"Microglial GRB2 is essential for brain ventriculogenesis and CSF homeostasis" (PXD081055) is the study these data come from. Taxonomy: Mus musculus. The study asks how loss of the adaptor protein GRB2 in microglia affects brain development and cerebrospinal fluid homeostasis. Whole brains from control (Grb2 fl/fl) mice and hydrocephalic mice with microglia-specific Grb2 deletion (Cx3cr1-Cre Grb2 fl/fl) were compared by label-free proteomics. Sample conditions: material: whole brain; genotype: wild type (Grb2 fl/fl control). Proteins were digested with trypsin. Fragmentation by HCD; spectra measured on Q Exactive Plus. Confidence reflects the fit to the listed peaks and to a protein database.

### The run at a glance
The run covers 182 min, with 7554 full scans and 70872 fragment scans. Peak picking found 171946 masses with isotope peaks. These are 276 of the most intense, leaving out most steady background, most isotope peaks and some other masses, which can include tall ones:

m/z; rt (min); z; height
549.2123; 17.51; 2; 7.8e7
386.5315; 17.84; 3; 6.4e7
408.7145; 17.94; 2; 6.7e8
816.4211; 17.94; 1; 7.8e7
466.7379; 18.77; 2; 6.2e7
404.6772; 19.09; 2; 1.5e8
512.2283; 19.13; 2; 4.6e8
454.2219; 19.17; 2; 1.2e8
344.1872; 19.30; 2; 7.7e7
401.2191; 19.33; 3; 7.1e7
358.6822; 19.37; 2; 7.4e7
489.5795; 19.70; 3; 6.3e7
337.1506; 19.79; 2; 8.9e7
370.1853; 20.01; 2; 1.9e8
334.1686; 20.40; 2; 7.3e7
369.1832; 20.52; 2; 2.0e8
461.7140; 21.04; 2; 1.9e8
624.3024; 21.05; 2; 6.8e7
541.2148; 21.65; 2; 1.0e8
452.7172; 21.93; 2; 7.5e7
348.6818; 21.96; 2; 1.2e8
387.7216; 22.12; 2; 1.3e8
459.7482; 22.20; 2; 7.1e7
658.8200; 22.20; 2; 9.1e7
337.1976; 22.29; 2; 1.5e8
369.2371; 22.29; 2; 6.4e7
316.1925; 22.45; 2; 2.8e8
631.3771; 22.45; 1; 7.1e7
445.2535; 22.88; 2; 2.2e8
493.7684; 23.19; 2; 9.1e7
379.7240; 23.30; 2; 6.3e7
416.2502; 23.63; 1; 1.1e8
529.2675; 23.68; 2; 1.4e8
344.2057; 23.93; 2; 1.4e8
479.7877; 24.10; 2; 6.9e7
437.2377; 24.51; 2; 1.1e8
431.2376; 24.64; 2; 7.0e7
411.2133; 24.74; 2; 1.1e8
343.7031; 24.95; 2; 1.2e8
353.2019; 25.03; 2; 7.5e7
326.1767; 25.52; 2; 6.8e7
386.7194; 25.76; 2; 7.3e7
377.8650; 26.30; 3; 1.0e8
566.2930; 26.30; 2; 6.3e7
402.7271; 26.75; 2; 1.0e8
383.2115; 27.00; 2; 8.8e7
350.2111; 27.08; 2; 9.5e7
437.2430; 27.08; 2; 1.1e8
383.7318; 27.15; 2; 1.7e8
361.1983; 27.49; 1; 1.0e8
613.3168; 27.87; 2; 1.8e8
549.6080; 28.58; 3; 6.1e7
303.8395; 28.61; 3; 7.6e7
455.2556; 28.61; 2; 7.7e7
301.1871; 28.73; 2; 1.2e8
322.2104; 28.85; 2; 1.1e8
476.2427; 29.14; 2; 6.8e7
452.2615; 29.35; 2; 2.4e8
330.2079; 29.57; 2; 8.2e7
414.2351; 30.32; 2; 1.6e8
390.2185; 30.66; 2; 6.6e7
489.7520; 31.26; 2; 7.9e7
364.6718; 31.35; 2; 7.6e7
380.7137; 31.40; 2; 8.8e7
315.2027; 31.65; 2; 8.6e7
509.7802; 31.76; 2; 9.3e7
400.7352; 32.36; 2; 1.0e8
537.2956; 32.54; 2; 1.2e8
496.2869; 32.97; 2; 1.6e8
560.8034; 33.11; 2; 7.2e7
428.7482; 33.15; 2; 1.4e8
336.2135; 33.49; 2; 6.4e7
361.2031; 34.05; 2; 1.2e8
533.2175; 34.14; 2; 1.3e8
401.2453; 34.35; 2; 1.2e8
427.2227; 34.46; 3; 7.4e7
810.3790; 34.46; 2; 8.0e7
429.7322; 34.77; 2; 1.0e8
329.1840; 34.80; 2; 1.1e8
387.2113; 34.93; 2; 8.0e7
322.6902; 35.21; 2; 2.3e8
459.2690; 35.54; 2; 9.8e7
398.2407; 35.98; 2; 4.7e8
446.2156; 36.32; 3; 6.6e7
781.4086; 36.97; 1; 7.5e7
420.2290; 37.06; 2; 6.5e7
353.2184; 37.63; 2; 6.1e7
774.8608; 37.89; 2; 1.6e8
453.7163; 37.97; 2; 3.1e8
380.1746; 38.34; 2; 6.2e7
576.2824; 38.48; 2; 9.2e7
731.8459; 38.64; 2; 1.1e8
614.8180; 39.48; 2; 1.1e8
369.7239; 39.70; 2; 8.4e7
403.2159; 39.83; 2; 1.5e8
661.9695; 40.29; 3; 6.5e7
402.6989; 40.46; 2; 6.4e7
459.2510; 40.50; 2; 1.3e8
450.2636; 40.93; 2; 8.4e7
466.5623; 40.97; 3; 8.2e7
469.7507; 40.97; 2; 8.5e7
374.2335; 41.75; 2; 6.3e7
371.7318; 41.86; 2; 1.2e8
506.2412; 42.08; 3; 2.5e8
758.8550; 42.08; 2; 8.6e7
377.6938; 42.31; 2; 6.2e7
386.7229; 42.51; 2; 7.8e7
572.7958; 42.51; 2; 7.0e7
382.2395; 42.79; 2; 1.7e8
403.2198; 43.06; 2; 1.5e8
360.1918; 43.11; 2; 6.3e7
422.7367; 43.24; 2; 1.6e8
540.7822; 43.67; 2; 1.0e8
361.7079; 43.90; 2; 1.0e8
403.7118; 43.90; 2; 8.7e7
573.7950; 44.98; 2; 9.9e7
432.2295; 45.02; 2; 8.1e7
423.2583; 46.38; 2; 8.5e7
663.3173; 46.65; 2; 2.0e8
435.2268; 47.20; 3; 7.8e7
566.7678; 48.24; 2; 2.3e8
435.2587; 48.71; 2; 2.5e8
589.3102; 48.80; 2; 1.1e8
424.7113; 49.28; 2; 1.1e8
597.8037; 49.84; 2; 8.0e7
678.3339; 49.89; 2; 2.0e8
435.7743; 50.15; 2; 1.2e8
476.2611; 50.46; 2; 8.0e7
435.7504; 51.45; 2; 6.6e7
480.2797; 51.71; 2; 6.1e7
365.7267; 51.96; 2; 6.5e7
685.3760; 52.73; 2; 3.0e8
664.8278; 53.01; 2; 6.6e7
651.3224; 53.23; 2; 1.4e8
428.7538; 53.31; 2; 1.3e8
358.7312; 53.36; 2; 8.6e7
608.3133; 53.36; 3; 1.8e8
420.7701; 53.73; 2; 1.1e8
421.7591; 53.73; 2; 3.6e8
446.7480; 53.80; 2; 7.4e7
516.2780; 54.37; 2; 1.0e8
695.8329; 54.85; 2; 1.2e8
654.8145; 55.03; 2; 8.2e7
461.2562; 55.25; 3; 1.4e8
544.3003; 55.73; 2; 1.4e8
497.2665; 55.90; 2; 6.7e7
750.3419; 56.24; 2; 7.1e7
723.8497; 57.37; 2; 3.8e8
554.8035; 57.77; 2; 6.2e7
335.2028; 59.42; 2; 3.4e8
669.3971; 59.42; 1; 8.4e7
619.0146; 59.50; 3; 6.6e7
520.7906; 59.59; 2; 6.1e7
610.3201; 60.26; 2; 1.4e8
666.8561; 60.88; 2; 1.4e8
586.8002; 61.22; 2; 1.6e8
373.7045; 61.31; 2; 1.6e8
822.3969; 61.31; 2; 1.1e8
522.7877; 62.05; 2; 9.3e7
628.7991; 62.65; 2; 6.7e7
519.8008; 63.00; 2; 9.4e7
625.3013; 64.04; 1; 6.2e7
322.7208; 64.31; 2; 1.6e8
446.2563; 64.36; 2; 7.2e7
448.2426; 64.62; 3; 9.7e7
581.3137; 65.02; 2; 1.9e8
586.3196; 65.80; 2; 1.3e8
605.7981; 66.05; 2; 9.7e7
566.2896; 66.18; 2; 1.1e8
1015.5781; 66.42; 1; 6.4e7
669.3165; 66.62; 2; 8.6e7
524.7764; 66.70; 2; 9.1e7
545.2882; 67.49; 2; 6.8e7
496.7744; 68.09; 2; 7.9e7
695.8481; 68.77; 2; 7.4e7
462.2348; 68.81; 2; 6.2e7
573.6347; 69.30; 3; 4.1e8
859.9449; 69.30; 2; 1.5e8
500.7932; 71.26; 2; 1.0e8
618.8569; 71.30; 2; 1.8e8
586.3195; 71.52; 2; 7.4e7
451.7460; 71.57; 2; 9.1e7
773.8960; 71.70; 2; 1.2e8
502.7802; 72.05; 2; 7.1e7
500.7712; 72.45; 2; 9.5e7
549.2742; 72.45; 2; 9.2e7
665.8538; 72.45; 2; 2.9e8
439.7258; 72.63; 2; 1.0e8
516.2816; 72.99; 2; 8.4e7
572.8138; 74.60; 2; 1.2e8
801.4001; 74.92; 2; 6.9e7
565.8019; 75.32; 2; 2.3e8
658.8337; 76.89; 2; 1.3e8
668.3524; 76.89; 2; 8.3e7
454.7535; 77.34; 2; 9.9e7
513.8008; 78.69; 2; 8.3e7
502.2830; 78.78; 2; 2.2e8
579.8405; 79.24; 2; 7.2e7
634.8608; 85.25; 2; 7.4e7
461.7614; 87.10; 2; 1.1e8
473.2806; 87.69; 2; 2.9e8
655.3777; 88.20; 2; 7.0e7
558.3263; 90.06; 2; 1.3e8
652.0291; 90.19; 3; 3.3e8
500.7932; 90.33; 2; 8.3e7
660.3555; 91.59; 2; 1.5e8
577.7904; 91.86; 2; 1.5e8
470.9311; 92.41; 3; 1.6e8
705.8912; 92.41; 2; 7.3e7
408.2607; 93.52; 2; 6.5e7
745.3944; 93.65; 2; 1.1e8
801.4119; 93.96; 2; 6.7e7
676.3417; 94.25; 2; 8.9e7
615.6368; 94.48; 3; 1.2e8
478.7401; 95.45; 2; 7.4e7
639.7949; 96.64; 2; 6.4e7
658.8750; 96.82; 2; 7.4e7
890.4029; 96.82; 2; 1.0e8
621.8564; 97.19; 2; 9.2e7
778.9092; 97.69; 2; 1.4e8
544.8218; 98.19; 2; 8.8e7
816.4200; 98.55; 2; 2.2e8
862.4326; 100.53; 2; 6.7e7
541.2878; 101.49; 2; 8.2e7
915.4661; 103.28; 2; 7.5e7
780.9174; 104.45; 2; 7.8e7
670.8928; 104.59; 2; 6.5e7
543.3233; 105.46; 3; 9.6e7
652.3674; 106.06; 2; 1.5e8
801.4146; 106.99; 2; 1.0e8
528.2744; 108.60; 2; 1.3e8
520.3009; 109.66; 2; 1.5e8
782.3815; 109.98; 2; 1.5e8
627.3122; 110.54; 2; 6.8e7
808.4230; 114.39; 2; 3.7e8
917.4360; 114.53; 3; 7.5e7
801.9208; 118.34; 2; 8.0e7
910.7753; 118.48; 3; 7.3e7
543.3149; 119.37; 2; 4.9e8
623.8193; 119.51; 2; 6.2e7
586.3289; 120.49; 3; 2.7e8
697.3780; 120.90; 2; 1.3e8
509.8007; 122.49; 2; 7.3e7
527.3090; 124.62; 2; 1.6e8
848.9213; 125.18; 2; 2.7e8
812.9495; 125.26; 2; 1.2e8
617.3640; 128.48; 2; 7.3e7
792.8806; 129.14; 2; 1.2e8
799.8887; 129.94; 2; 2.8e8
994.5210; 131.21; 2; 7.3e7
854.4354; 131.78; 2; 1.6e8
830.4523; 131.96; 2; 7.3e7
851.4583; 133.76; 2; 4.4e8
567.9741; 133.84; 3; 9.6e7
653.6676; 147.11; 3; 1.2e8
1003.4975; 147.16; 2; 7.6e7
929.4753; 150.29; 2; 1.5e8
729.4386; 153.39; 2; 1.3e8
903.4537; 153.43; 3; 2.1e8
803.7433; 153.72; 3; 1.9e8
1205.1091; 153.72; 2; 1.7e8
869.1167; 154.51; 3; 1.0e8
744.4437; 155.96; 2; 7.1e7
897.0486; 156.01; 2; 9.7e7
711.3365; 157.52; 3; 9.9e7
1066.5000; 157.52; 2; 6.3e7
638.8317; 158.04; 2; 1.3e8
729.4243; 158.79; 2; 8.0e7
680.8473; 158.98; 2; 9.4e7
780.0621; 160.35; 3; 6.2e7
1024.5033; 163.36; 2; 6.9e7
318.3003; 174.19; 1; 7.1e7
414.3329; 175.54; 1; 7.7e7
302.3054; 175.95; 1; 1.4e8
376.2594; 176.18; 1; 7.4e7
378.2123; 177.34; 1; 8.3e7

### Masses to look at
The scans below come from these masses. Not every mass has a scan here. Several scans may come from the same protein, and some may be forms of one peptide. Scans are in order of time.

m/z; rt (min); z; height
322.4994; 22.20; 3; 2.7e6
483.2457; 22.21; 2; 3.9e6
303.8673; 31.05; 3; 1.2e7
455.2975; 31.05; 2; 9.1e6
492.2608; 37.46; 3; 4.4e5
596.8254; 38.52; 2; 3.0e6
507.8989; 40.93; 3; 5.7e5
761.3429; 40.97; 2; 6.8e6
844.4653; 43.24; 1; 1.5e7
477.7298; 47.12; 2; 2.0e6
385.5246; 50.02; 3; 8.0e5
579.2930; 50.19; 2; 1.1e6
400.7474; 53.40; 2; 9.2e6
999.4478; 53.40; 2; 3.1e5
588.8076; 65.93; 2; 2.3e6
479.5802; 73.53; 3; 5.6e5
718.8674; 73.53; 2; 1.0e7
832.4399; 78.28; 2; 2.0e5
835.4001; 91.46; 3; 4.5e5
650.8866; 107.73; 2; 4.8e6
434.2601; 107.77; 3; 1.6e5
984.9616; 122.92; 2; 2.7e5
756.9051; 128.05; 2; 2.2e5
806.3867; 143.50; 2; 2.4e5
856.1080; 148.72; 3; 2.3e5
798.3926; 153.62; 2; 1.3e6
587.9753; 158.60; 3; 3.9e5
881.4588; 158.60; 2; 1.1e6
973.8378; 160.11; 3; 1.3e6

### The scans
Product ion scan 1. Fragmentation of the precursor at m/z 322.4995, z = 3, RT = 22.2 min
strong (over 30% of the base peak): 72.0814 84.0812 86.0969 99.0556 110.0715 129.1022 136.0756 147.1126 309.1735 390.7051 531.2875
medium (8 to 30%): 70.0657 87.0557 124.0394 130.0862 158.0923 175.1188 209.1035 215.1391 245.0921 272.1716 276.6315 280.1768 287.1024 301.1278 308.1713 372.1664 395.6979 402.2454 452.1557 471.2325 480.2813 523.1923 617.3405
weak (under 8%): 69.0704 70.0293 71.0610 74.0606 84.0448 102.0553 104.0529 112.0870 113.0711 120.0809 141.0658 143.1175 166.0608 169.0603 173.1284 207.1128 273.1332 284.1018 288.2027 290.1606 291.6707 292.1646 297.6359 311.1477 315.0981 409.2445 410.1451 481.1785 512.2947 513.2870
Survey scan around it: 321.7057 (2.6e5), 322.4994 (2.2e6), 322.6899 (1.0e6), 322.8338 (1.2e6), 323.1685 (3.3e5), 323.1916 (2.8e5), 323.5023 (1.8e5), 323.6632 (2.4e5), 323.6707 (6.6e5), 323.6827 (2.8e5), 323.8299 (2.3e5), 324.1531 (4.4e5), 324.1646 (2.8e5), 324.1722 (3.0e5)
Marked peaks: {"y1": 147.1126, "y1++": 74.0606, "y3": 409.2445, "y4": 480.2813, "y5": 617.3405, "y5++": 309.1735, "y6++": 390.7051, "y1-H2O": 129.1022, "y1-NH3": 130.0862, "y2-H2O": 292.1646, "b2-NH3": 169.0603, "a1": 87.0557, "a2": 158.0923, "HAV internal": 308.1713, "AYH internal": 372.1664, "YHAV internal": 471.2325, "immonium V": 72.0814, "immonium K-NH3": 84.0812, "immonium H": 110.0715, "immonium Y": 136.0756}
Call: NAYHAVYK
Chance of being right: 99%
From: Nck-associated protein 1 (Nckap1, P28660)

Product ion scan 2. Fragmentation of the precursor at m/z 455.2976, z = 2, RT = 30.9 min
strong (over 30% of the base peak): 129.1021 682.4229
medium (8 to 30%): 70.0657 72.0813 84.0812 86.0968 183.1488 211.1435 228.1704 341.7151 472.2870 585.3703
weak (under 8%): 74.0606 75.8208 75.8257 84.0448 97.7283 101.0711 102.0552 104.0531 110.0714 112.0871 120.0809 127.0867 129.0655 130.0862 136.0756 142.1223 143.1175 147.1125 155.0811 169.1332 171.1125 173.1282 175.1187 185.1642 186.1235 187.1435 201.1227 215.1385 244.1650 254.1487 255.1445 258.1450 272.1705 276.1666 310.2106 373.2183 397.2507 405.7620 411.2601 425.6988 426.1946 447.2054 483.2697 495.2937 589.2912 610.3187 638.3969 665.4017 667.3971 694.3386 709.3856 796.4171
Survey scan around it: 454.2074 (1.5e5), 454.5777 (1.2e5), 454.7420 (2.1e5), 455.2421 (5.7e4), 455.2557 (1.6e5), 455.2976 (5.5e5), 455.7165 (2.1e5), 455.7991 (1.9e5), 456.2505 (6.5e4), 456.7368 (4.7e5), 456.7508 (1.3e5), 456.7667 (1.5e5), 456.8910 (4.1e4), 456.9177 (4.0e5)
Marked peaks: {"y1": 175.1187, "y2": 272.1705, "y3": 373.2183, "y4": 472.2870, "y5": 585.3703, "y6": 682.4229, "y6++": 341.7151, "y7++": 405.7620, "b2": 228.1704, "y2-NH3": 255.1445, "y6-NH3": 665.4017, "y7-NH3++": 397.2507, "b2-NH3": 211.1435, "VT-CO internal": 173.1282, "VT internal": 201.1227, "PIV internal": 310.2106, "PIVT internal": 411.2601, "immonium P": 70.0657, "immonium V": 72.0813, "immonium T": 74.0606, "immonium K-NH3": 84.0812, "immonium L/I": 86.0968, "immonium R-NH3": 112.0871}
Call: VKPIVTPR
Chance of being right: 99%
From: Guanine deaminase (Gda, Q9R111)

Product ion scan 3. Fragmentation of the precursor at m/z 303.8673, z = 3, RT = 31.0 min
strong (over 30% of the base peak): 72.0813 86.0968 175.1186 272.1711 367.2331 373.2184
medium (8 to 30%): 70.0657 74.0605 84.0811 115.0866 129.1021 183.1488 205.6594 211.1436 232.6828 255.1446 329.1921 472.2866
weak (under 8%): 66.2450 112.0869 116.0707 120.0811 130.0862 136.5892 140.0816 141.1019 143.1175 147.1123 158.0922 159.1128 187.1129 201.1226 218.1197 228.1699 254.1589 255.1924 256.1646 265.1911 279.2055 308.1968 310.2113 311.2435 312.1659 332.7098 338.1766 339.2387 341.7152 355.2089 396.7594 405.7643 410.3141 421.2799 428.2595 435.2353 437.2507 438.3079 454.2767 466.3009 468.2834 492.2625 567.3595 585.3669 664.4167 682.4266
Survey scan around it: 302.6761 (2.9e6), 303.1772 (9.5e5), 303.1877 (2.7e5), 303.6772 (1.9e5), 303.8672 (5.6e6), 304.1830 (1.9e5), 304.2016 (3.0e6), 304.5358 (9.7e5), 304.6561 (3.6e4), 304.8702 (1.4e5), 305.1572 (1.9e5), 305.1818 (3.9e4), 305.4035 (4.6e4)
The same neutral mass as scan 2, in a different charge state and at about the same time. Shared peaks include that scan's y1, y2, y3, y4, y5, y6, y6++ and y7++.
Marked peaks: {"y1": 175.1186, "y2": 272.1711, "y2++": 136.5892, "y3": 373.2184, "y3++": 187.1129, "y4": 472.2866, "y5": 585.3669, "y6": 682.4266, "y6++": 341.7152, "y7++": 405.7643, "b2": 228.1699, "b4": 438.3079, "y1-NH3": 158.0922, "y2-H2O": 254.1589, "y2-NH3": 255.1446, "y3-H2O": 355.2089, "y4-H2O": 454.2767, "y5-H2O": 567.3595, "y6-H2O": 664.4167, "y6-H2O++": 332.7098, "y7-H2O++": 396.7594, "b2-NH3": 211.1436, "b3-NH3": 308.1968, "b4-NH3": 421.2799, "a4": 410.3141, "VT internal": 201.1226, "PIV internal": 310.2113, "KPI internal": 339.2387, "immonium P": 70.0657, "immonium V": 72.0813, "immonium T": 74.0605, "immonium K-NH3": 84.0811, "immonium L/I": 86.0968, "immonium R-NH3": 112.0869}
Call: VKPIVTPR
Chance of being right: 99%
From: Guanine deaminase (Gda, Q9R111)

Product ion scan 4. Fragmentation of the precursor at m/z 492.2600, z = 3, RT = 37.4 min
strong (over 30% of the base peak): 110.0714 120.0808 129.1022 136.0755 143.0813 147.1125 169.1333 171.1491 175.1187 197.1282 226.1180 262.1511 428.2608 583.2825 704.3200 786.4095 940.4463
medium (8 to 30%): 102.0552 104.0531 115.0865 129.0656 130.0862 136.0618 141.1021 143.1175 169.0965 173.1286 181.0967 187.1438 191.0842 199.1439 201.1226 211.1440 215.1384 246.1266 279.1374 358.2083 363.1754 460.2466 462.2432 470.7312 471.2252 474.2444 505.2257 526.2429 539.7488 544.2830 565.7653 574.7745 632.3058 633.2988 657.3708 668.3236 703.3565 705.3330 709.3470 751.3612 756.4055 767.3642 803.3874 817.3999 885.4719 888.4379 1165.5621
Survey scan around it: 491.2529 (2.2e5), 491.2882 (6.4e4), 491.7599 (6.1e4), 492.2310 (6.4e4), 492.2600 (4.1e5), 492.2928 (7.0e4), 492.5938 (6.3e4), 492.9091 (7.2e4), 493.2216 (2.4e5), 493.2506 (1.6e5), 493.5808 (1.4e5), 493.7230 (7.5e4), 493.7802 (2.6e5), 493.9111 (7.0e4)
Marked peaks: {"y1": 147.1125, "y4": 505.2257, "y6": 704.3200, "y7": 803.3874, "y8": 940.4463, "y8++": 470.7312, "y10": 1165.5621, "y10++": 583.2825, "b2": 211.1440, "y1-H2O": 129.1022, "y1-NH3": 130.0862, "y9-NH3++": 526.2429, "y10-NH3++": 574.7745, "PQH internal": 363.1754, "VPQH internal": 462.2432, "immonium H": 110.0714}
Call: IPVPQHVAQDQDK
Chance of being right: 99%
From: Probable leucine--tRNA ligase, mitochondrial (Lars2, Q8VDC0)

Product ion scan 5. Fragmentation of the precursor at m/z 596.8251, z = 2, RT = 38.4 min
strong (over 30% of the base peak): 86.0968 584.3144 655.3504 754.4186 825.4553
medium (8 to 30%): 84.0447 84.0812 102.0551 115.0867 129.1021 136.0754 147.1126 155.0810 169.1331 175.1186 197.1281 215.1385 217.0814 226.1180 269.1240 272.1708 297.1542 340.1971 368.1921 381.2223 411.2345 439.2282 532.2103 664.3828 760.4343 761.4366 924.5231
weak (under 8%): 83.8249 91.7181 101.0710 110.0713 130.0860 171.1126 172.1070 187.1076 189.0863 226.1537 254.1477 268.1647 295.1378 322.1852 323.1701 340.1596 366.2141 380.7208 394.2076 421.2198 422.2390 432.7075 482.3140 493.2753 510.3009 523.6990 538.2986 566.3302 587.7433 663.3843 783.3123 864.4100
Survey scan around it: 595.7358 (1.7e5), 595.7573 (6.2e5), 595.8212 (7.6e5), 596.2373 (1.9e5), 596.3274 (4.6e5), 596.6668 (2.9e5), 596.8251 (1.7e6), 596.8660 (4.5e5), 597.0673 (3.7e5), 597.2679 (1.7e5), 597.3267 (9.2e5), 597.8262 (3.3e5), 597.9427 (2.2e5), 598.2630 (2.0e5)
Marked peaks: {"y1": 175.1186, "y2": 272.1708, "y5": 584.3144, "y6": 655.3504, "y7": 754.4186, "y8": 825.4553, "y9": 924.5231, "b4": 269.1240, "b5": 368.1921, "b6": 439.2282, "b7": 538.2986, "b6-H2O": 421.2198, "a5": 340.1971, "a6": 411.2345, "a7": 510.3009, "GP internal": 155.0810, "PV-CO internal": 169.1331, "VA internal": 171.1126, "PV internal": 197.1281, "QP internal": 226.1180, "GPV internal": 254.1477, "PVA internal": 268.1647, "immonium Q-NH3": 84.0447, "immonium Q": 101.0710}
Call: GGGPVAVAPSQPR
Chance of being right: 99%
From: Phospholipid phosphatase-related protein type 3 (Plppr3, Q7TPB0)

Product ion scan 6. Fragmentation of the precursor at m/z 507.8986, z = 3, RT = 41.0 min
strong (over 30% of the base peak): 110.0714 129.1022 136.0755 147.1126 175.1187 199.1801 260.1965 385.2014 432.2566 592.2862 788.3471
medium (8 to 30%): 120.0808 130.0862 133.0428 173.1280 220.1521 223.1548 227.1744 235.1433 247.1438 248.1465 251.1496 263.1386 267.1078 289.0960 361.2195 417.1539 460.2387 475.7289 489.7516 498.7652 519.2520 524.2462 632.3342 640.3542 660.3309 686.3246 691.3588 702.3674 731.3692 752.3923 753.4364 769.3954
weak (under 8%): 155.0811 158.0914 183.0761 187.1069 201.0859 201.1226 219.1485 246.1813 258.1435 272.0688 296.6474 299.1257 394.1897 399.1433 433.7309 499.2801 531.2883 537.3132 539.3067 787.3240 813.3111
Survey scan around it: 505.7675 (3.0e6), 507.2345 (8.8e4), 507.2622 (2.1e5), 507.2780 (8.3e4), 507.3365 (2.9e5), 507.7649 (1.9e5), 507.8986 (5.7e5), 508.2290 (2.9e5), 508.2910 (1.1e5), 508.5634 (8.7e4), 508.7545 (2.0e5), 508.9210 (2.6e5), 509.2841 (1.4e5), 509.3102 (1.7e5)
Marked peaks: {"y1": 175.1187, "y3": 361.2195, "y4": 432.2566, "y5": 592.2862, "y5++": 296.6474, "y6": 691.3588, "b2": 289.0960, "b3": 417.1539, "y1-NH3": 158.0914, "b2-NH3": 272.0688, "b3-H2O": 399.1433, "b7-H2O": 813.3111, "ASV internal": 258.1435, "immonium C(cam)": 133.0428}
Call: QC[Carbamidomethyl]QPTDTVC[Carbamidomethyl]ASVR
Chance of being right: 99%
From: Lymphocyte antigen 6H (Ly6h, Q9WUC3)

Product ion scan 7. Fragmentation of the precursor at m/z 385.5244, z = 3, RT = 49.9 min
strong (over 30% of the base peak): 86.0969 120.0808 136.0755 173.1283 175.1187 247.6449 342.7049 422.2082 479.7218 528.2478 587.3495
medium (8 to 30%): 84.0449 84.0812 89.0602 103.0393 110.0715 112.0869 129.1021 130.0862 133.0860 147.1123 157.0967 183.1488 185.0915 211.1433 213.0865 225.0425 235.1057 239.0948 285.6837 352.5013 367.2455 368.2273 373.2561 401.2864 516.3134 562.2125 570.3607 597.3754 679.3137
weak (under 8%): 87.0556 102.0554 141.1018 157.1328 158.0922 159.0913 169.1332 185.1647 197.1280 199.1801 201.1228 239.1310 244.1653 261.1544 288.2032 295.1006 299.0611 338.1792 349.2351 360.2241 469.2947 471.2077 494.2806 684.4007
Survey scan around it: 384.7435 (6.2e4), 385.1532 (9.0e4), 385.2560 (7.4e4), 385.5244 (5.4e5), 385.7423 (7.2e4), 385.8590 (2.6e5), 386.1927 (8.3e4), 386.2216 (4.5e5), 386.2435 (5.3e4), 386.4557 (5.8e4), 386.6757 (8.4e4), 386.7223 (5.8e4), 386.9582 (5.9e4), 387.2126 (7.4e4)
Marked peaks: {"y1": 175.1187, "y3": 494.2806, "y3++": 247.6449, "y6++": 422.2082, "y7++": 479.7218, "y8++": 528.2478, "y8+++": 352.5013, "b2": 197.1280, "y1-NH3": 158.0922, "y3-NH3++": 239.1310, "y5-NH3": 679.3137, "y7-NH3++": 471.2077, "a2": 169.1332, "PDFSD internal": 562.2125, "immonium R-NH3": 112.0869, "immonium F": 120.0808, "immonium Y": 136.0755}
Call: VPDFSDYRR
Chance of being right: 99%
From: Cytochrome b-c1 complex subunit Rieske, mitochondrial (Uqcrfs1, Q9CR68)

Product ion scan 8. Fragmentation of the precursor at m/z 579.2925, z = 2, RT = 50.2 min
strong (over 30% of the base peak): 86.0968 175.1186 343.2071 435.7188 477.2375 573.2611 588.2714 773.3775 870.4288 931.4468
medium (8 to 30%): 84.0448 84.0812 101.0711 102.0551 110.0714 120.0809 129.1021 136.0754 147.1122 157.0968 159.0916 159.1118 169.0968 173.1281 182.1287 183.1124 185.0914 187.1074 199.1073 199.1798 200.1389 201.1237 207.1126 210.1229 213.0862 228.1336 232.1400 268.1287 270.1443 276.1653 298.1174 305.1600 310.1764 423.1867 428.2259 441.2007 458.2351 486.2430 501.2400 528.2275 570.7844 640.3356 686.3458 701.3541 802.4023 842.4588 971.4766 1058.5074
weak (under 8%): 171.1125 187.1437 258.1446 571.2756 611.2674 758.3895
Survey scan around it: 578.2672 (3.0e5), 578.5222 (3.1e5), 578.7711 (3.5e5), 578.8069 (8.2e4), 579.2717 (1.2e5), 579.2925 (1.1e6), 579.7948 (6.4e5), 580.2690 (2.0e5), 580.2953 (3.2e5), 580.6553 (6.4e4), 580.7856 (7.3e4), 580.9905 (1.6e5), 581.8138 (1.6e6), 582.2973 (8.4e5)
Marked peaks: {"y1": 175.1186, "y3": 343.2071, "y4": 458.2351, "y5": 573.2611, "y6": 686.3458, "y7": 773.3775, "y8": 870.4288, "y8++": 435.7188, "y9": 971.4766, "y9++": 486.2430, "y10": 1058.5074, "b2": 187.1074, "y9-H2O++": 477.2375, "b2-H2O": 169.0968, "b3-H2O": 270.1443, "a2": 159.1118, "precursor-NH3++": 570.7844, "PS-CO internal": 157.0968, "TP-CO internal": 171.1125, "SL-CO internal": 173.1281, "SL-H2O internal": 183.1124, "PS internal": 185.0914, "TP internal": 199.1073, "SL internal": 201.1237, "DP internal": 213.0862, "LDDP internal": 441.2007, "PSLDD internal": 528.2275, "immonium L/I": 86.0968}
Call: VSTPSLDDPAR
Chance of being right: 99%
From: Phospholipid phosphatase-related protein type 3 (Plppr3, Q7TPB0)

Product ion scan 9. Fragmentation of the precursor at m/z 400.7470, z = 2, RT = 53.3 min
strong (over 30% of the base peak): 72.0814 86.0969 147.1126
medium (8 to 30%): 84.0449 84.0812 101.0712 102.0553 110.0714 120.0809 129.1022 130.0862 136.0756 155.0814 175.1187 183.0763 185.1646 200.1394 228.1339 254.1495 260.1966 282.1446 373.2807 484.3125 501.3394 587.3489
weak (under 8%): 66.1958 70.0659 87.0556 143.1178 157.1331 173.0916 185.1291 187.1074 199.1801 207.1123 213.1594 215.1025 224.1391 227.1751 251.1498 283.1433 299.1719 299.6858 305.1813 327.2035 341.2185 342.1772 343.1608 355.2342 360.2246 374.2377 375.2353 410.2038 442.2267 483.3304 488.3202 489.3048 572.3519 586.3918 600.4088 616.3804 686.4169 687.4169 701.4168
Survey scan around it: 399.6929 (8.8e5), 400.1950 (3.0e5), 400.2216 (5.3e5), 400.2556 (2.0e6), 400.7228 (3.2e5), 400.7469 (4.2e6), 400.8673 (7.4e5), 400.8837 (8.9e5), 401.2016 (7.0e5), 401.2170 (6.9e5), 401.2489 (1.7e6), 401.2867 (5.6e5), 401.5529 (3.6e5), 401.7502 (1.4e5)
Marked peaks: {"y1": 147.1126, "y2": 260.1966, "y5": 586.3918, "y6": 701.4168, "b2": 215.1025, "b4": 442.2267, "y1-H2O": 129.1022, "y1-NH3": 130.0862, "a2": 187.1074, "QVL internal": 341.2185, "DVQ internal": 343.1608, "immonium V": 72.0814, "immonium Q-NH3": 84.0449, "immonium K-NH3": 84.0812, "immonium L/I": 86.0969, "immonium Q": 101.0712}
Call: VDVQVLK
Chance of being right: 75%
Likely also present: LVNLNVK, charge 2, m/z 400.26; its peaks: b2 213.1594, b3 327.2035, y3 360.2246, y5 587.3489, y6 686.4169

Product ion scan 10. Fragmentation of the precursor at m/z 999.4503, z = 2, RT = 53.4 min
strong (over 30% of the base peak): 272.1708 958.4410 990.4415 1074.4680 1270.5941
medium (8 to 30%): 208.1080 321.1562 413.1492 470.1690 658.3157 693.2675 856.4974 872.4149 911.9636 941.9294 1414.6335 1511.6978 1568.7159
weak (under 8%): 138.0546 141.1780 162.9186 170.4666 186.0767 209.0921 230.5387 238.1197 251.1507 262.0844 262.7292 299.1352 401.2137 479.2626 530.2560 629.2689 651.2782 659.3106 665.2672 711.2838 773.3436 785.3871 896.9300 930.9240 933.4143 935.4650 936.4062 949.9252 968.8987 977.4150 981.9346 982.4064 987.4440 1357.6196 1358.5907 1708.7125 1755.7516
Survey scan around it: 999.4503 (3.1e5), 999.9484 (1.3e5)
Marked peaks: {"y2": 272.1708, "y3": 401.2137, "y4": 530.2560, "y5": 658.3157, "y6": 773.3436, "y7": 872.4149, "y8": 987.4440, "y9": 1074.4680, "y11": 1270.5941, "y12": 1357.6196, "y13": 1414.6335, "y14": 1511.6978, "y15": 1568.7159, "y17-NH3": 1755.7516, "b2-H2O": 208.1080, "b2-NH3": 209.0921, "b4-NH3": 413.1492, "b5-NH3": 470.1690, "b8-NH3": 711.2838, "b17-H2O": 1708.7125, "precursor-H2O++": 990.4415, "GM[Oxidation]G internal": 262.0844, "GPGS internal": 299.1352}
Call: QPGM[Oxidation]GPGSPVSDVDQEEPR
Chance of being right: 99%
From: Phospholipid phosphatase-related protein type 3 (Plppr3, Q7TPB0)

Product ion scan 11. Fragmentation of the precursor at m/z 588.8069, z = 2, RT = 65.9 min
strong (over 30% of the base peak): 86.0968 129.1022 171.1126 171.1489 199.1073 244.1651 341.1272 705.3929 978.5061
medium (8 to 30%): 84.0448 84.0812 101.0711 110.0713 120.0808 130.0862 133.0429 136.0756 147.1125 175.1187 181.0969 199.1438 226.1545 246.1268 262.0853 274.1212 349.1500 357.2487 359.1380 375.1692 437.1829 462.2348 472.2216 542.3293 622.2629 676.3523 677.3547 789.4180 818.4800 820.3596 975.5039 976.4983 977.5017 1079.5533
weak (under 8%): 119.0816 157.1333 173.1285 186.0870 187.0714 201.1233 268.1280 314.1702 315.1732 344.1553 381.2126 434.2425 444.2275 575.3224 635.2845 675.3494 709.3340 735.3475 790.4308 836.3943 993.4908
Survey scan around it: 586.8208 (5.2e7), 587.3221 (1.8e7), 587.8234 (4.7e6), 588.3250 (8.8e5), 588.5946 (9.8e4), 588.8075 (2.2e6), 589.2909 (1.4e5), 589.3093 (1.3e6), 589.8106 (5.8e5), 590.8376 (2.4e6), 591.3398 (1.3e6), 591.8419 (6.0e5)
Marked peaks: {"y1": 147.1125, "y2": 244.1651, "y3": 357.2487, "y5": 542.3293, "y6": 705.3929, "y7": 818.4800, "y8": 978.5061, "y9": 1079.5533, "b2": 199.1073, "b3": 359.1380, "b4": 472.2216, "b5": 635.2845, "b7": 820.3596, "y1-H2O": 129.1022, "y1-NH3": 130.0862, "y2-H2O": 226.1545, "b2-H2O": 181.0969, "b3-H2O": 341.1272, "a2": 171.1126, "a4": 444.2275, "GQ internal": 186.0870, "C[Carbamidomethyl]L-CO internal": 246.1268, "TC[Carbamidomethyl] internal": 262.0853, "C[Carbamidomethyl]L internal": 274.1212, "YGQ internal": 349.1500, "TC[Carbamidomethyl]L internal": 375.1692, "C[Carbamidomethyl]LY internal": 437.1829, "LYGQ internal": 462.2348, "immonium Q-NH3": 84.0448, "immonium K-NH3": 84.0812, "immonium L/I": 86.0968, "immonium Q": 101.0711, "immonium C(cam)": 133.0429, "immonium Y": 136.0756}
Call: PTC[Carbamidomethyl]LYGQLPK
Chance of being right: 99%
From: Glutathione S-transferase P 1 (Gstp1, P19157) (or a close relative)

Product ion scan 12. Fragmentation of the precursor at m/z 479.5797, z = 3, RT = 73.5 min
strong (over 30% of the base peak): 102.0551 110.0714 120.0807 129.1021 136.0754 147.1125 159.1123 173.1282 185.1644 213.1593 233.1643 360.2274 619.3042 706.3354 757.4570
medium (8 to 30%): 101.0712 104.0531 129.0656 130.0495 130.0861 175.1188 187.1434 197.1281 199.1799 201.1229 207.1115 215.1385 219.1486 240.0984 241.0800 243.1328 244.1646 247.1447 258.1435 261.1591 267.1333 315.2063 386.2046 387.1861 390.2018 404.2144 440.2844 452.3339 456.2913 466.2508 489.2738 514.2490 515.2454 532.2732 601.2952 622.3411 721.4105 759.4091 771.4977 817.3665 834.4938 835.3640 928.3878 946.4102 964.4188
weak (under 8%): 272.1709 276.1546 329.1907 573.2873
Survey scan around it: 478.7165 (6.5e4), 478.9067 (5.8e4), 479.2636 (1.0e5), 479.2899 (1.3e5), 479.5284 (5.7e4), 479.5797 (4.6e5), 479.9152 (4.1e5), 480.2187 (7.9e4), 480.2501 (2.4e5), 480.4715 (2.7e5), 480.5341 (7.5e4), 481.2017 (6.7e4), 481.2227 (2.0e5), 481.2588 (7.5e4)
Marked peaks: {"y1": 147.1125, "y2": 276.1546, "y3": 404.2144, "y4": 532.2732, "y5": 619.3042, "y6": 706.3354, "y8": 964.4188, "b2": 213.1593, "b3": 360.2274, "y1-H2O": 129.1021, "y1-NH3": 130.0861, "y2-H2O": 258.1435, "y3-H2O": 386.2046, "y3-NH3": 387.1861, "y4-NH3": 515.2454, "y5-H2O": 601.2952, "y7-H2O": 817.3665, "y8-H2O": 946.4102, "a2": 185.1644, "FLE internal": 390.2018, "immonium Q": 101.0712, "immonium E": 102.0551, "immonium F": 120.0807}
Call: IVFLEESSQQEK
Chance of being right: 99%
From: Guanine deaminase (Gda, Q9R111)

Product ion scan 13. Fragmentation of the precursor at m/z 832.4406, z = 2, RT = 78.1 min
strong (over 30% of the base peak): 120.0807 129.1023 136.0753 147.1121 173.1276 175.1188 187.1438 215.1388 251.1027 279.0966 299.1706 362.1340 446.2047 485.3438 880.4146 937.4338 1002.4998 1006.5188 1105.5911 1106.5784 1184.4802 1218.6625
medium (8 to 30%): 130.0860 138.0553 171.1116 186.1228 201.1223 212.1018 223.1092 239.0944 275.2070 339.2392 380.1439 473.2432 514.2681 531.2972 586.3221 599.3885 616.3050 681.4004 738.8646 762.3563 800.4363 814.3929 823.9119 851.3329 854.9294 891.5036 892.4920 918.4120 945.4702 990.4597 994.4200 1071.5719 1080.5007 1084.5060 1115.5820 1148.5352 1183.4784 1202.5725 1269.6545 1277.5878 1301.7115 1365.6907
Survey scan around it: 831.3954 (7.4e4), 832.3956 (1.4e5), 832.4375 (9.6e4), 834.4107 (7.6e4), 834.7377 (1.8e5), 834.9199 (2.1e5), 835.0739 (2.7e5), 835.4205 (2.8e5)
Marked peaks: {"y1": 147.1121, "y2": 275.2070, "y4": 485.3438, "y5": 599.3885, "y7": 891.5036, "y8": 1006.5188, "y9": 1105.5911, "y10": 1218.6625, "y11": 1365.6907, "b2": 171.1116, "b3": 299.1706, "b4": 446.2047, "y1-H2O": 129.1023, "y1-NH3": 130.0860, "y11-CH4SO": 1301.7115, "y12-NH3++": 738.8646, "precursor-CH4SO++": 800.4363, "precursor-NH3++": 823.9119, "PLK internal": 339.2392, "immonium Y": 136.0753}
Call: LGQM[Oxidation]IVDYENPLKK
Chance of being right: 99%
From: Nck-associated protein 1 (Nckap1, P28660)

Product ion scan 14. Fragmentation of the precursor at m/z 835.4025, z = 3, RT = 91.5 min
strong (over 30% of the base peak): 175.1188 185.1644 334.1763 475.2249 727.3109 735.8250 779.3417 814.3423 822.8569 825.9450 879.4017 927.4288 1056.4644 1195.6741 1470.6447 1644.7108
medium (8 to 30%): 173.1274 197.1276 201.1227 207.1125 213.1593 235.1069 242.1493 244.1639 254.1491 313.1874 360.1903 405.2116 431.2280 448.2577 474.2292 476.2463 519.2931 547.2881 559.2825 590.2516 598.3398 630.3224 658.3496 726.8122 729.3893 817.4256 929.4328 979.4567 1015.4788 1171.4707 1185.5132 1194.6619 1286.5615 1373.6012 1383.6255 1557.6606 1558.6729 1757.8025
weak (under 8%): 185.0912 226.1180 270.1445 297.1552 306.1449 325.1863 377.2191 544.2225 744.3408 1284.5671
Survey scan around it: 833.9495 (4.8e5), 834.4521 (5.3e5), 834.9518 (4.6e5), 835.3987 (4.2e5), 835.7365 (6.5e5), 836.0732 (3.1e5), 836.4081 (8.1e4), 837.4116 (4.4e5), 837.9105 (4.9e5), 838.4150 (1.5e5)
Marked peaks: {"y1": 175.1188, "y4": 475.2249, "y5": 590.2516, "y6": 727.3109, "y7": 814.3423, "y8": 927.4288, "y9": 1056.4644, "y10": 1185.5132, "y11": 1286.5615, "y12": 1373.6012, "y13": 1470.6447, "y13++": 735.8250, "y14": 1557.6606, "y14++": 779.3417, "y15": 1644.7108, "y15++": 822.8569, "y16": 1757.8025, "y16++": 879.4017, "y18++": 979.4567, "b3": 334.1763, "b4": 405.2116, "b5": 476.2463, "b6": 547.2881, "b20++": 1015.4788, "y13-H2O++": 726.8122, "b7-H2O": 630.3224, "b8-H2O": 729.3893, "a4": 377.2191, "a5": 448.2577, "a6": 519.2931, "TV-CO internal": 173.1274, "SP internal": 185.0912, "VI-CO internal": 185.1644, "TV internal": 201.1227, "YA-CO internal": 207.1125, "VI internal": 213.1593, "YA internal": 235.1069, "YAA internal": 306.1449, "PSTEE internal": 544.2225, "y14 M+1": 1558.6729}
Call: GLYAAATVISSPSTEELSHDQGDR
Chance of being right: 99%
From: Rap guanine nucleotide exchange factor 2 (Rapgef2, Q8CHG7)

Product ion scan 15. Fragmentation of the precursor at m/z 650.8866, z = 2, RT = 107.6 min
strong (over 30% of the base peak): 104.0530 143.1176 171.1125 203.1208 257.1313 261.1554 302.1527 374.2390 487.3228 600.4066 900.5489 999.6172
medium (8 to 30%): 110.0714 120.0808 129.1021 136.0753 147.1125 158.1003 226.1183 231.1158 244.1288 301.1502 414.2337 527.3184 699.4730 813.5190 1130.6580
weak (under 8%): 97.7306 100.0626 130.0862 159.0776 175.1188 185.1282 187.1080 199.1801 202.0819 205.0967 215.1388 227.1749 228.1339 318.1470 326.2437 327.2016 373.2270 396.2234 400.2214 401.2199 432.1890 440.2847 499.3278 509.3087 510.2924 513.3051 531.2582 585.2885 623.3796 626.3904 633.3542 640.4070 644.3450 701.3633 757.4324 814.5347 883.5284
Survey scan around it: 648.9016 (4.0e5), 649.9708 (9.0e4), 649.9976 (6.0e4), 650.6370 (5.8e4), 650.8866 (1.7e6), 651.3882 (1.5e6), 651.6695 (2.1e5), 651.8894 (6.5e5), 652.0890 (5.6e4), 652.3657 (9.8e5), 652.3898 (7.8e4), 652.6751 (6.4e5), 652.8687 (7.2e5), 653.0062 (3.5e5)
Marked peaks: {"y1": 147.1125, "y2": 261.1554, "y3": 374.2390, "y4": 487.3228, "y5": 600.4066, "y6": 699.4730, "y7": 813.5190, "y8": 900.5489, "y9": 999.6172, "y10": 1130.6580, "b2": 171.1125, "b3": 302.1527, "b4": 401.2199, "b7": 701.3633, "y1-H2O": 129.1021, "y1-NH3": 130.0862, "y2-NH3": 244.1288, "y8-NH3": 883.5284, "a2": 143.1176, "a4": 373.2270, "VS internal": 187.1080, "LL-CO internal": 199.1801, "SN internal": 202.0819, "VM-CO internal": 203.1208, "LL internal": 227.1749, "IN internal": 228.1339, "VM internal": 231.1158, "VSN internal": 301.1502, "MVS internal": 318.1470, "VLL internal": 326.2437, "NVL internal": 327.2016, "VSNV internal": 400.2214, "SNVL internal": 414.2337, "MVSN internal": 432.1890, "NVLL internal": 440.2847, "immonium M": 104.0530}
Call: AVMVSNVLLINK
Chance of being right: 99%
From: Guanine deaminase (Gda, Q9R111)

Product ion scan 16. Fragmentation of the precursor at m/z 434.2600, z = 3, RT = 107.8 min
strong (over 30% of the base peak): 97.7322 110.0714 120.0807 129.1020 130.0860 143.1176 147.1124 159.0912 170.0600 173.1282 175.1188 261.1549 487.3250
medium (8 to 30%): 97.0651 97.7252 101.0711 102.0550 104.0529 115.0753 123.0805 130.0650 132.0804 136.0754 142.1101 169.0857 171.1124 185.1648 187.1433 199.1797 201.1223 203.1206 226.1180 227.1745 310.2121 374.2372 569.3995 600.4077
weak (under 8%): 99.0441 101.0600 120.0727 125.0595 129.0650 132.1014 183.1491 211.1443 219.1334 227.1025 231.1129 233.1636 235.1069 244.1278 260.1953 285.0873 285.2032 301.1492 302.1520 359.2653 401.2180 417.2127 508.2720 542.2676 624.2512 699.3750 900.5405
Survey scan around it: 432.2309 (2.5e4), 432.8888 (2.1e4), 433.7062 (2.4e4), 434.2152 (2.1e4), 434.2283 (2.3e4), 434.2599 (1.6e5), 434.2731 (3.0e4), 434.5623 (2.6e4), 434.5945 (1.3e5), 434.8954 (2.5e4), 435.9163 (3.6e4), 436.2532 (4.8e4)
Same neutral mass as scan 15, in a different charge state and at about the same time. The peaks in common include scan 15's b3, b4, y1, y2, y3, y4, y5 and y8.
Marked peaks: {"y1": 147.1124, "y2": 261.1549, "y3": 374.2372, "y4": 487.3250, "y5": 600.4077, "y8": 900.5405, "b2": 171.1124, "b3": 302.1520, "b4": 401.2180, "y1-H2O": 129.1020, "y1-NH3": 130.0860, "y2-NH3": 244.1278, "a2": 143.1176, "VSN internal": 301.1492, "VMVS internal": 417.2127, "immonium M": 104.0529}
Call: AVMVSNVLLINK
Chance of being right: 99%
From: Guanine deaminase (Gda, Q9R111)

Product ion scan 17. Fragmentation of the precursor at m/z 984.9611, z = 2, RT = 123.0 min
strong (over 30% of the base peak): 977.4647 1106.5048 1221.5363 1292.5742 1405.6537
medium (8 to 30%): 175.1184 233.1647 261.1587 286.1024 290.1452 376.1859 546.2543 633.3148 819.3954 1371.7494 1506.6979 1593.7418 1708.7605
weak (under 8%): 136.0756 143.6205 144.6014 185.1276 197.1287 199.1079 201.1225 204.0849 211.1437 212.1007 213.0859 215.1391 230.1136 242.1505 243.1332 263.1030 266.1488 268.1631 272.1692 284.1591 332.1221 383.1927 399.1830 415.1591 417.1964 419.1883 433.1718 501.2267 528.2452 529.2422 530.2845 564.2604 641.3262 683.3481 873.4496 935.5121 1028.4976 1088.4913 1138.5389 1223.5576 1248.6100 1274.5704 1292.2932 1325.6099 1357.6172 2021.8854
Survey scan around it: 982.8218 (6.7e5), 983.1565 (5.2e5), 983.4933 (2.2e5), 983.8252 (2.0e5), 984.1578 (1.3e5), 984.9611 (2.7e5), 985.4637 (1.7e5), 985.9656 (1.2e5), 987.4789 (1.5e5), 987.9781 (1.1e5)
Marked peaks: {"y1": 175.1184, "y2": 290.1452, "y3": 419.1883, "y5": 633.3148, "y6": 819.3954, "y8": 977.4647, "y9": 1106.5048, "y10": 1221.5363, "y11": 1292.5742, "y12": 1405.6537, "y13": 1506.6979, "y14": 1593.7418, "y15": 1708.7605, "b2": 261.1587, "b3": 376.1859, "b5": 564.2604, "y9-H2O": 1088.4913, "y11-H2O": 1274.5704, "b5-H2O": 546.2543, "a2": 233.1647, "IA internal": 185.1276, "TI-H2O internal": 197.1287, "TI internal": 215.1391, "LE internal": 243.1332, "FD internal": 263.1030, "DSTI internal": 417.1964}
Call: LFDSTIADEGTWTLEDR
Chance of being right: 99%
From: NudC domain-containing protein 2 (Nudcd2, Q9CQ48)

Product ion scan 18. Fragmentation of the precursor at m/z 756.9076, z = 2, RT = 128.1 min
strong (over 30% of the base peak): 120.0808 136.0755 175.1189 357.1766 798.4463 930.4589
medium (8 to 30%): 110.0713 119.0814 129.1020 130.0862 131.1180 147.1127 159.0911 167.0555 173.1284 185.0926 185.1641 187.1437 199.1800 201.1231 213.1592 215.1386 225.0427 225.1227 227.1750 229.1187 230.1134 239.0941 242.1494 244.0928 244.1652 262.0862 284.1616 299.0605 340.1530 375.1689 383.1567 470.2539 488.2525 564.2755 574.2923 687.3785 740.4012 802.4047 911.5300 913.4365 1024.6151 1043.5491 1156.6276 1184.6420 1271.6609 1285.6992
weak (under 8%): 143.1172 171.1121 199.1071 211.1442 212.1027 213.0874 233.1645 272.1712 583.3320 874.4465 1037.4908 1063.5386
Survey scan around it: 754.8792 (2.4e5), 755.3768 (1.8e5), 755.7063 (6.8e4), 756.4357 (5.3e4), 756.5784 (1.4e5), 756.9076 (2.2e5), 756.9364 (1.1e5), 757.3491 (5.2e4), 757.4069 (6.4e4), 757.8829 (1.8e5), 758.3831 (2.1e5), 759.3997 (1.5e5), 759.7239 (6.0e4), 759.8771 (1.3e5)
Marked peaks: {"y1": 175.1189, "y6": 574.2923, "y7": 687.3785, "y8": 802.4047, "y9": 930.4589, "y10": 1043.5491, "y11": 1156.6276, "y12": 1271.6609, "b2": 242.1494, "b3": 357.1766, "b4": 470.2539, "y9-NH3": 913.4365, "b2-NH3": 225.1227, "b3-NH3": 340.1530}
Call: LQDLLQDLGEAAAR
Chance of being right: 99%
From: Hexosaminidase D (Hexd, Q3U4H6)

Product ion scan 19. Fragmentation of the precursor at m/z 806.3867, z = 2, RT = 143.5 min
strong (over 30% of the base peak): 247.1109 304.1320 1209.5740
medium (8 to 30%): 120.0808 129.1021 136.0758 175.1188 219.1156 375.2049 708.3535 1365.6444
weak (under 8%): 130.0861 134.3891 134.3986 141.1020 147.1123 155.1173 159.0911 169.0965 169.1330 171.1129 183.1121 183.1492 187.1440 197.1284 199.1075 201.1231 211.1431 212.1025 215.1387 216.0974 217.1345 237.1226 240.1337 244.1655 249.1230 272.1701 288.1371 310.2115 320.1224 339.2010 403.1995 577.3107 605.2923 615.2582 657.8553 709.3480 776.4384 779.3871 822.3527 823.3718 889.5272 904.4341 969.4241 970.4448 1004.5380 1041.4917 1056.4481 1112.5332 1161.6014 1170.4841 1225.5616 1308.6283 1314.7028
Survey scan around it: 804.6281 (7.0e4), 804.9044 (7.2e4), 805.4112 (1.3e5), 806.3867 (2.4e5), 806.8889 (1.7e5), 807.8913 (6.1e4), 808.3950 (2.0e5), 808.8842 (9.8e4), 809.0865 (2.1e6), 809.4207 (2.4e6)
Marked peaks: {"y1": 175.1188, "y5": 577.3107, "y6": 708.3535, "y7": 823.3718, "y8": 970.4448, "y9": 1041.4917, "y10": 1112.5332, "y11": 1209.5740, "y11++": 605.2923, "y12": 1308.6283, "y13": 1365.6444, "b2": 247.1109, "b3": 304.1320, "b4": 403.1995, "b9": 904.4341, "b2-CH4SO": 183.1121, "b3-CH4SO": 240.1337, "b4-CH4SO": 339.2010, "a2": 219.1156, "a4": 375.2049, "PA-CO internal": 141.1020, "PA internal": 169.0965, "VP-CO internal": 169.1330, "LT-CO internal": 187.1440, "VP internal": 197.1284, "LT internal": 215.1387, "immonium F": 120.0808}
Call: M[Oxidation]VGVPAAFDMMLTGR
Chance of being right: 99%
From: Trifunctional enzyme subunit alpha, mitochondrial (Hadha, Q8BMS1)

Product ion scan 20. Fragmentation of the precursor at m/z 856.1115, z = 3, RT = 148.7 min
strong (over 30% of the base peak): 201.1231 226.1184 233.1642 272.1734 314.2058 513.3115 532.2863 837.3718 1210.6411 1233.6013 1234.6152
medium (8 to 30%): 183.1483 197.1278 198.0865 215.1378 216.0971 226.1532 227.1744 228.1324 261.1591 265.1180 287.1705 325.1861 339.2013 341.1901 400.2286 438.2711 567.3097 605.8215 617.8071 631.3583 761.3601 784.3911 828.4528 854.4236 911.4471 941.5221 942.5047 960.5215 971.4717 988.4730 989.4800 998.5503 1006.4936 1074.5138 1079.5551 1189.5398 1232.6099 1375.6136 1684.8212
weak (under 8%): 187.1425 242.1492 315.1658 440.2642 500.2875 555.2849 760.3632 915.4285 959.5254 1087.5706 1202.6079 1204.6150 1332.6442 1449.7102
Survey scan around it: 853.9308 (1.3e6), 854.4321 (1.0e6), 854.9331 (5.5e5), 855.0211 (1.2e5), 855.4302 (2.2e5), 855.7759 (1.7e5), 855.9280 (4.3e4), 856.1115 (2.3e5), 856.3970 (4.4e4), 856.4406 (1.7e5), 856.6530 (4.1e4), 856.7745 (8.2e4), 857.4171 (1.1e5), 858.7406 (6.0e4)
Marked peaks: {"y3": 341.1901, "y4": 440.2642, "y5": 555.2849, "y8": 854.4236, "y9": 911.4471, "y10": 1074.5138, "y11": 1189.5398, "y12": 1375.6136, "y15": 1684.8212, "b3": 216.0971, "b4": 315.1658, "b3-H2O": 198.0865, "b10-H2O": 960.5215, "a4": 287.1705}
Call: ASGVPQLVEPVLWDYGADLDVHGK selected as M+1
Chance of being right: 90%
From: Hexosaminidase D (Hexd, Q3U4H6)

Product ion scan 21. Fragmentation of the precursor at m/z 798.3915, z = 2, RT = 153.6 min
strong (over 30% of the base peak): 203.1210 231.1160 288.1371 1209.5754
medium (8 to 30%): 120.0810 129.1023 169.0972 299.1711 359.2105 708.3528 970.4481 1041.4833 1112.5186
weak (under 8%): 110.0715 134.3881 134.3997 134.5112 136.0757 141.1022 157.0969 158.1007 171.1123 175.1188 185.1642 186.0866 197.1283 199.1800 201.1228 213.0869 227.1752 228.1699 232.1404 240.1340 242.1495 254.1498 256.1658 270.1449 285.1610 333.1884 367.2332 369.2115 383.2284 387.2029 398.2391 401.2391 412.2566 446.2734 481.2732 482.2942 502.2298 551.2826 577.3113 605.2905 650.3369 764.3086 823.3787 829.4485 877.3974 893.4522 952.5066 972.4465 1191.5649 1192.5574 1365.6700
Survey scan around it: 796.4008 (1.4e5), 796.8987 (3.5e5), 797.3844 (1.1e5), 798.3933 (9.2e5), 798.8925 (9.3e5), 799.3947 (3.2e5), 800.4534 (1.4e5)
Against scan 19, the neutral mass is about 15.99 Da lighter. Recurring here: that scan's y6, y7, y8, y9, y10, y11, y11++ and y13. Shifted by that mass: scan 19's b2 to 231.1160, b3 to 288.1371, b4 to 387.2029.
Marked peaks: {"y1": 175.1188, "y2": 232.1404, "y3": 333.1884, "y4": 446.2734, "y5": 577.3113, "y6": 708.3528, "y7": 823.3787, "y8": 970.4481, "y9": 1041.4833, "y10": 1112.5186, "y11": 1209.5754, "y11++": 605.2905, "y13": 1365.6700, "b2": 231.1160, "b3": 288.1371, "b4": 387.2029, "y11-H2O": 1191.5649, "y11-NH3": 1192.5574, "a2": 203.1210, "a4": 359.2105, "VG-CO internal": 129.1023, "PA-CO internal": 141.1022, "VG internal": 157.0969, "PA internal": 169.0972, "VP internal": 197.1283, "PAA internal": 240.1340, "GVP internal": 254.1498, "VGV internal": 256.1658, "PAAFD internal": 502.2298, "immonium F": 120.0810}
Call: MVGVPAAFDMMLTGR
Chance of being right: 99%
From: Trifunctional enzyme subunit alpha, mitochondrial (Hadha, Q8BMS1)

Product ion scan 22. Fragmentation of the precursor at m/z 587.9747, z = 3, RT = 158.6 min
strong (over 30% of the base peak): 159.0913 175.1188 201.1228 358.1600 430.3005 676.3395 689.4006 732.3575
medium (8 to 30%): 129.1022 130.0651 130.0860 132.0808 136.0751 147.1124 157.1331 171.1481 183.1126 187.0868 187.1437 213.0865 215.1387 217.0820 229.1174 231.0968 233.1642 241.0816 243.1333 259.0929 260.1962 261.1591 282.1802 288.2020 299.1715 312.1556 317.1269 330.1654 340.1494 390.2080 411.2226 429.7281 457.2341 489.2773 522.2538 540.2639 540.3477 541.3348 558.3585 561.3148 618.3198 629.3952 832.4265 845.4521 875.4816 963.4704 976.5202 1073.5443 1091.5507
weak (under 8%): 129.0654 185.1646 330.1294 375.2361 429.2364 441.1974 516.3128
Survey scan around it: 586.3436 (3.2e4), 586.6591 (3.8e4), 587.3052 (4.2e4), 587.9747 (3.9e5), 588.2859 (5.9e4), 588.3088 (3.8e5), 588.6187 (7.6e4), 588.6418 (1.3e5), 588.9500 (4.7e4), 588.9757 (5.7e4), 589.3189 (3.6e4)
Marked peaks: {"y1": 147.1124, "y2": 260.1962, "y3++": 187.1437, "y4": 430.3005, "y5": 558.3585, "y6": 689.4006, "y7": 875.4816, "y8": 976.5202, "y9": 1091.5507, "b2": 259.0929, "b3": 358.1600, "b4": 457.2341, "y1-H2O": 129.1022, "y1-NH3": 130.0860, "y5-NH3": 541.3348, "y7-NH3++": 429.7281, "y9-H2O": 1073.5443, "b2-H2O": 241.0816, "b3-H2O": 340.1494, "b5-H2O": 540.2639, "a2": 231.0968, "a3": 330.1654, "a4": 429.2364, "VT-H2O internal": 183.1126, "VT internal": 201.1228, "TI internal": 215.1387, "DT internal": 217.0820, "EV internal": 229.1174, "QGL internal": 299.1715, "MQG internal": 317.1269, "immonium W": 159.0913}
Call: EEVVTIDTWMQGLLK
Chance of being right: 99%
From: Glutathione S-transferase P 1 (Gstp1, P19157) (or a close relative)

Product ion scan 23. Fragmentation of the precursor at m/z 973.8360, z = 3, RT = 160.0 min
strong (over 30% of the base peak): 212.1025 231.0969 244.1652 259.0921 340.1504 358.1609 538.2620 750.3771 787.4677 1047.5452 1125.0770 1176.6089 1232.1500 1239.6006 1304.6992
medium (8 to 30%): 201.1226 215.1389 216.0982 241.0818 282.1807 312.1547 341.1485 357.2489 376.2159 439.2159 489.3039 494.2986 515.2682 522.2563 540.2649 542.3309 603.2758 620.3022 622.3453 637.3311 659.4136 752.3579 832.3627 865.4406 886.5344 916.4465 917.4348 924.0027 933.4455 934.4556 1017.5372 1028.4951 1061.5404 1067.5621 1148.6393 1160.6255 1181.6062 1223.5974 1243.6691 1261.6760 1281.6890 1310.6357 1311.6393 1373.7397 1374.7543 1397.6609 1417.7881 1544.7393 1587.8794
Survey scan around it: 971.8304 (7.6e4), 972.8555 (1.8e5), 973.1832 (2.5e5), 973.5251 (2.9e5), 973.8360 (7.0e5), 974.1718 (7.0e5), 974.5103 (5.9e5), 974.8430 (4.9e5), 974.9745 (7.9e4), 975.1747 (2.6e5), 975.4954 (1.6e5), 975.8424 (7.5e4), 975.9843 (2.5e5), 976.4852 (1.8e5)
Compared with scan 22, the neutral mass is about 1157.58 Da heavier. The peaks in common include that scan's b2 and b3. Moved by the same mass: that scan's y1 to 1304.6992 (y11 here), y2 to 1417.7881 (y12 here), y4 to 1587.8794 (y14 here).
Marked peaks: {"y2": 244.1652, "y3": 357.2489, "y5": 542.3309, "y10": 1176.6089, "y11": 1304.6992, "y12": 1417.7881, "y14": 1587.8794, "y16++": 924.0027, "y18++": 1067.5621, "y19++": 1125.0770, "y20++": 1181.6062, "y21++": 1232.1500, "y22++": 1281.6890, "b2": 259.0921, "b3": 358.1609, "y9-H2O": 1061.5404, "b2-H2O": 241.0818, "b3-H2O": 340.1504, "b4-H2O": 439.2159, "b5-H2O": 540.2649, "a2": 231.0969, "VT internal": 201.1226, "TI internal": 215.1389}
Call: EEVVTIDTWMQGLLKPTC[Carbamidomethyl]LYGQLPK
Chance of being right: 99%
From: Glutathione S-transferase P 1 (Gstp1, P19157) (or a close relative)

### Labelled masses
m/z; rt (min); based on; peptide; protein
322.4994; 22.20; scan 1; NAYHAVYK; Nckap1
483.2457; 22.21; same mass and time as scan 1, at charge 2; NAYHAVYK; Nckap1
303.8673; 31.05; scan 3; VKPIVTPR; Gda
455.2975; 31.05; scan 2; VKPIVTPR; Gda
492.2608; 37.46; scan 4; IPVPQHVAQDQDK; Lars2
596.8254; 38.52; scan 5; GGGPVAVAPSQPR; Plppr3
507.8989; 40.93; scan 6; QC[Carbamidomethyl]QPTDTVC[Carbamidomethyl]ASVR; Ly6h
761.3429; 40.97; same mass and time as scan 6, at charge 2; QC[Carbamidomethyl]QPTDTVC[Carbamidomethyl]ASVR; Ly6h
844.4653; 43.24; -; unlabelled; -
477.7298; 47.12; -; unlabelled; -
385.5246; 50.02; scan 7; VPDFSDYRR; Uqcrfs1
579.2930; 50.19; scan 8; VSTPSLDDPAR; Plppr3
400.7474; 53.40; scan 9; VDVQVLK (uncertain); -
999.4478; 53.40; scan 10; QPGM[Oxidation]GPGSPVSDVDQEEPR; Plppr3
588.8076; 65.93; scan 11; PTC[Carbamidomethyl]LYGQLPK; Gstp1 (or a close relative)
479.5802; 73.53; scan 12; IVFLEESSQQEK; Gda
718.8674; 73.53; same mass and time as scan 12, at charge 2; IVFLEESSQQEK; Gda
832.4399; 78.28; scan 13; LGQM[Oxidation]IVDYENPLKK; Nckap1
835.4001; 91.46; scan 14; GLYAAATVISSPSTEELSHDQGDR; Rapgef2
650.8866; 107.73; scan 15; AVMVSNVLLINK; Gda
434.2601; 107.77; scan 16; AVMVSNVLLINK; Gda
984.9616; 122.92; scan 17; LFDSTIADEGTWTLEDR; Nudcd2
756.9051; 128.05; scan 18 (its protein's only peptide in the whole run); LQDLLQDLGEAAAR; Hexd (rests on one peptide)
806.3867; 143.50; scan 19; M[Oxidation]VGVPAAFDMMLTGR; Hadha
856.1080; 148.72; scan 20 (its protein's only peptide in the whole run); ASGVPQLVEPVLWDYGADLDVHGK selected as M+1; Hexd (rests on one peptide)
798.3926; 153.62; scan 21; MVGVPAAFDMMLTGR; Hadha
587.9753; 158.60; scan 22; EEVVTIDTWMQGLLK; Gstp1 (or a close relative)
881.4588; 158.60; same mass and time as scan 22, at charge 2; EEVVTIDTWMQGLLK; Gstp1 (or a close relative)
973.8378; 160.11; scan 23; EEVVTIDTWMQGLLKPTC[Carbamidomethyl]LYGQLPK; Gstp1 (or a close relative)

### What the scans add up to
- Scans 1 and 13: 2 peptides of Nck-associated protein 1 (Nckap1, P28660). These scans cover residues 178-191 and 1114-1121 of its 1128 residues.
- Scans 2, 3, 12, 15 and 16: 3 peptides of Guanine deaminase (Gda, Q9R111). These scans cover residues 42-53, 206-213 and 346-357 of its 454 residues.
- Scans 5, 8 and 10: 3 peptides of Phospholipid phosphatase-related protein type 3 (Plppr3, Q7TPB0). These scans cover residues 378-388, 524-536 and 634-652 of its 716 residues.
- Scans 11, 22 and 23: 3 peptides of Glutathione S-transferase P 1 (Gstp1, P19157). These scans cover residues 31-55 of its 210 residues. Each could also come from a close relative.
- Scans 18 and 20: 2 peptides of Hexosaminidase D (Hexd, Q3U4H6). These scans cover residues 211-234 and 458-471 of its 486 residues.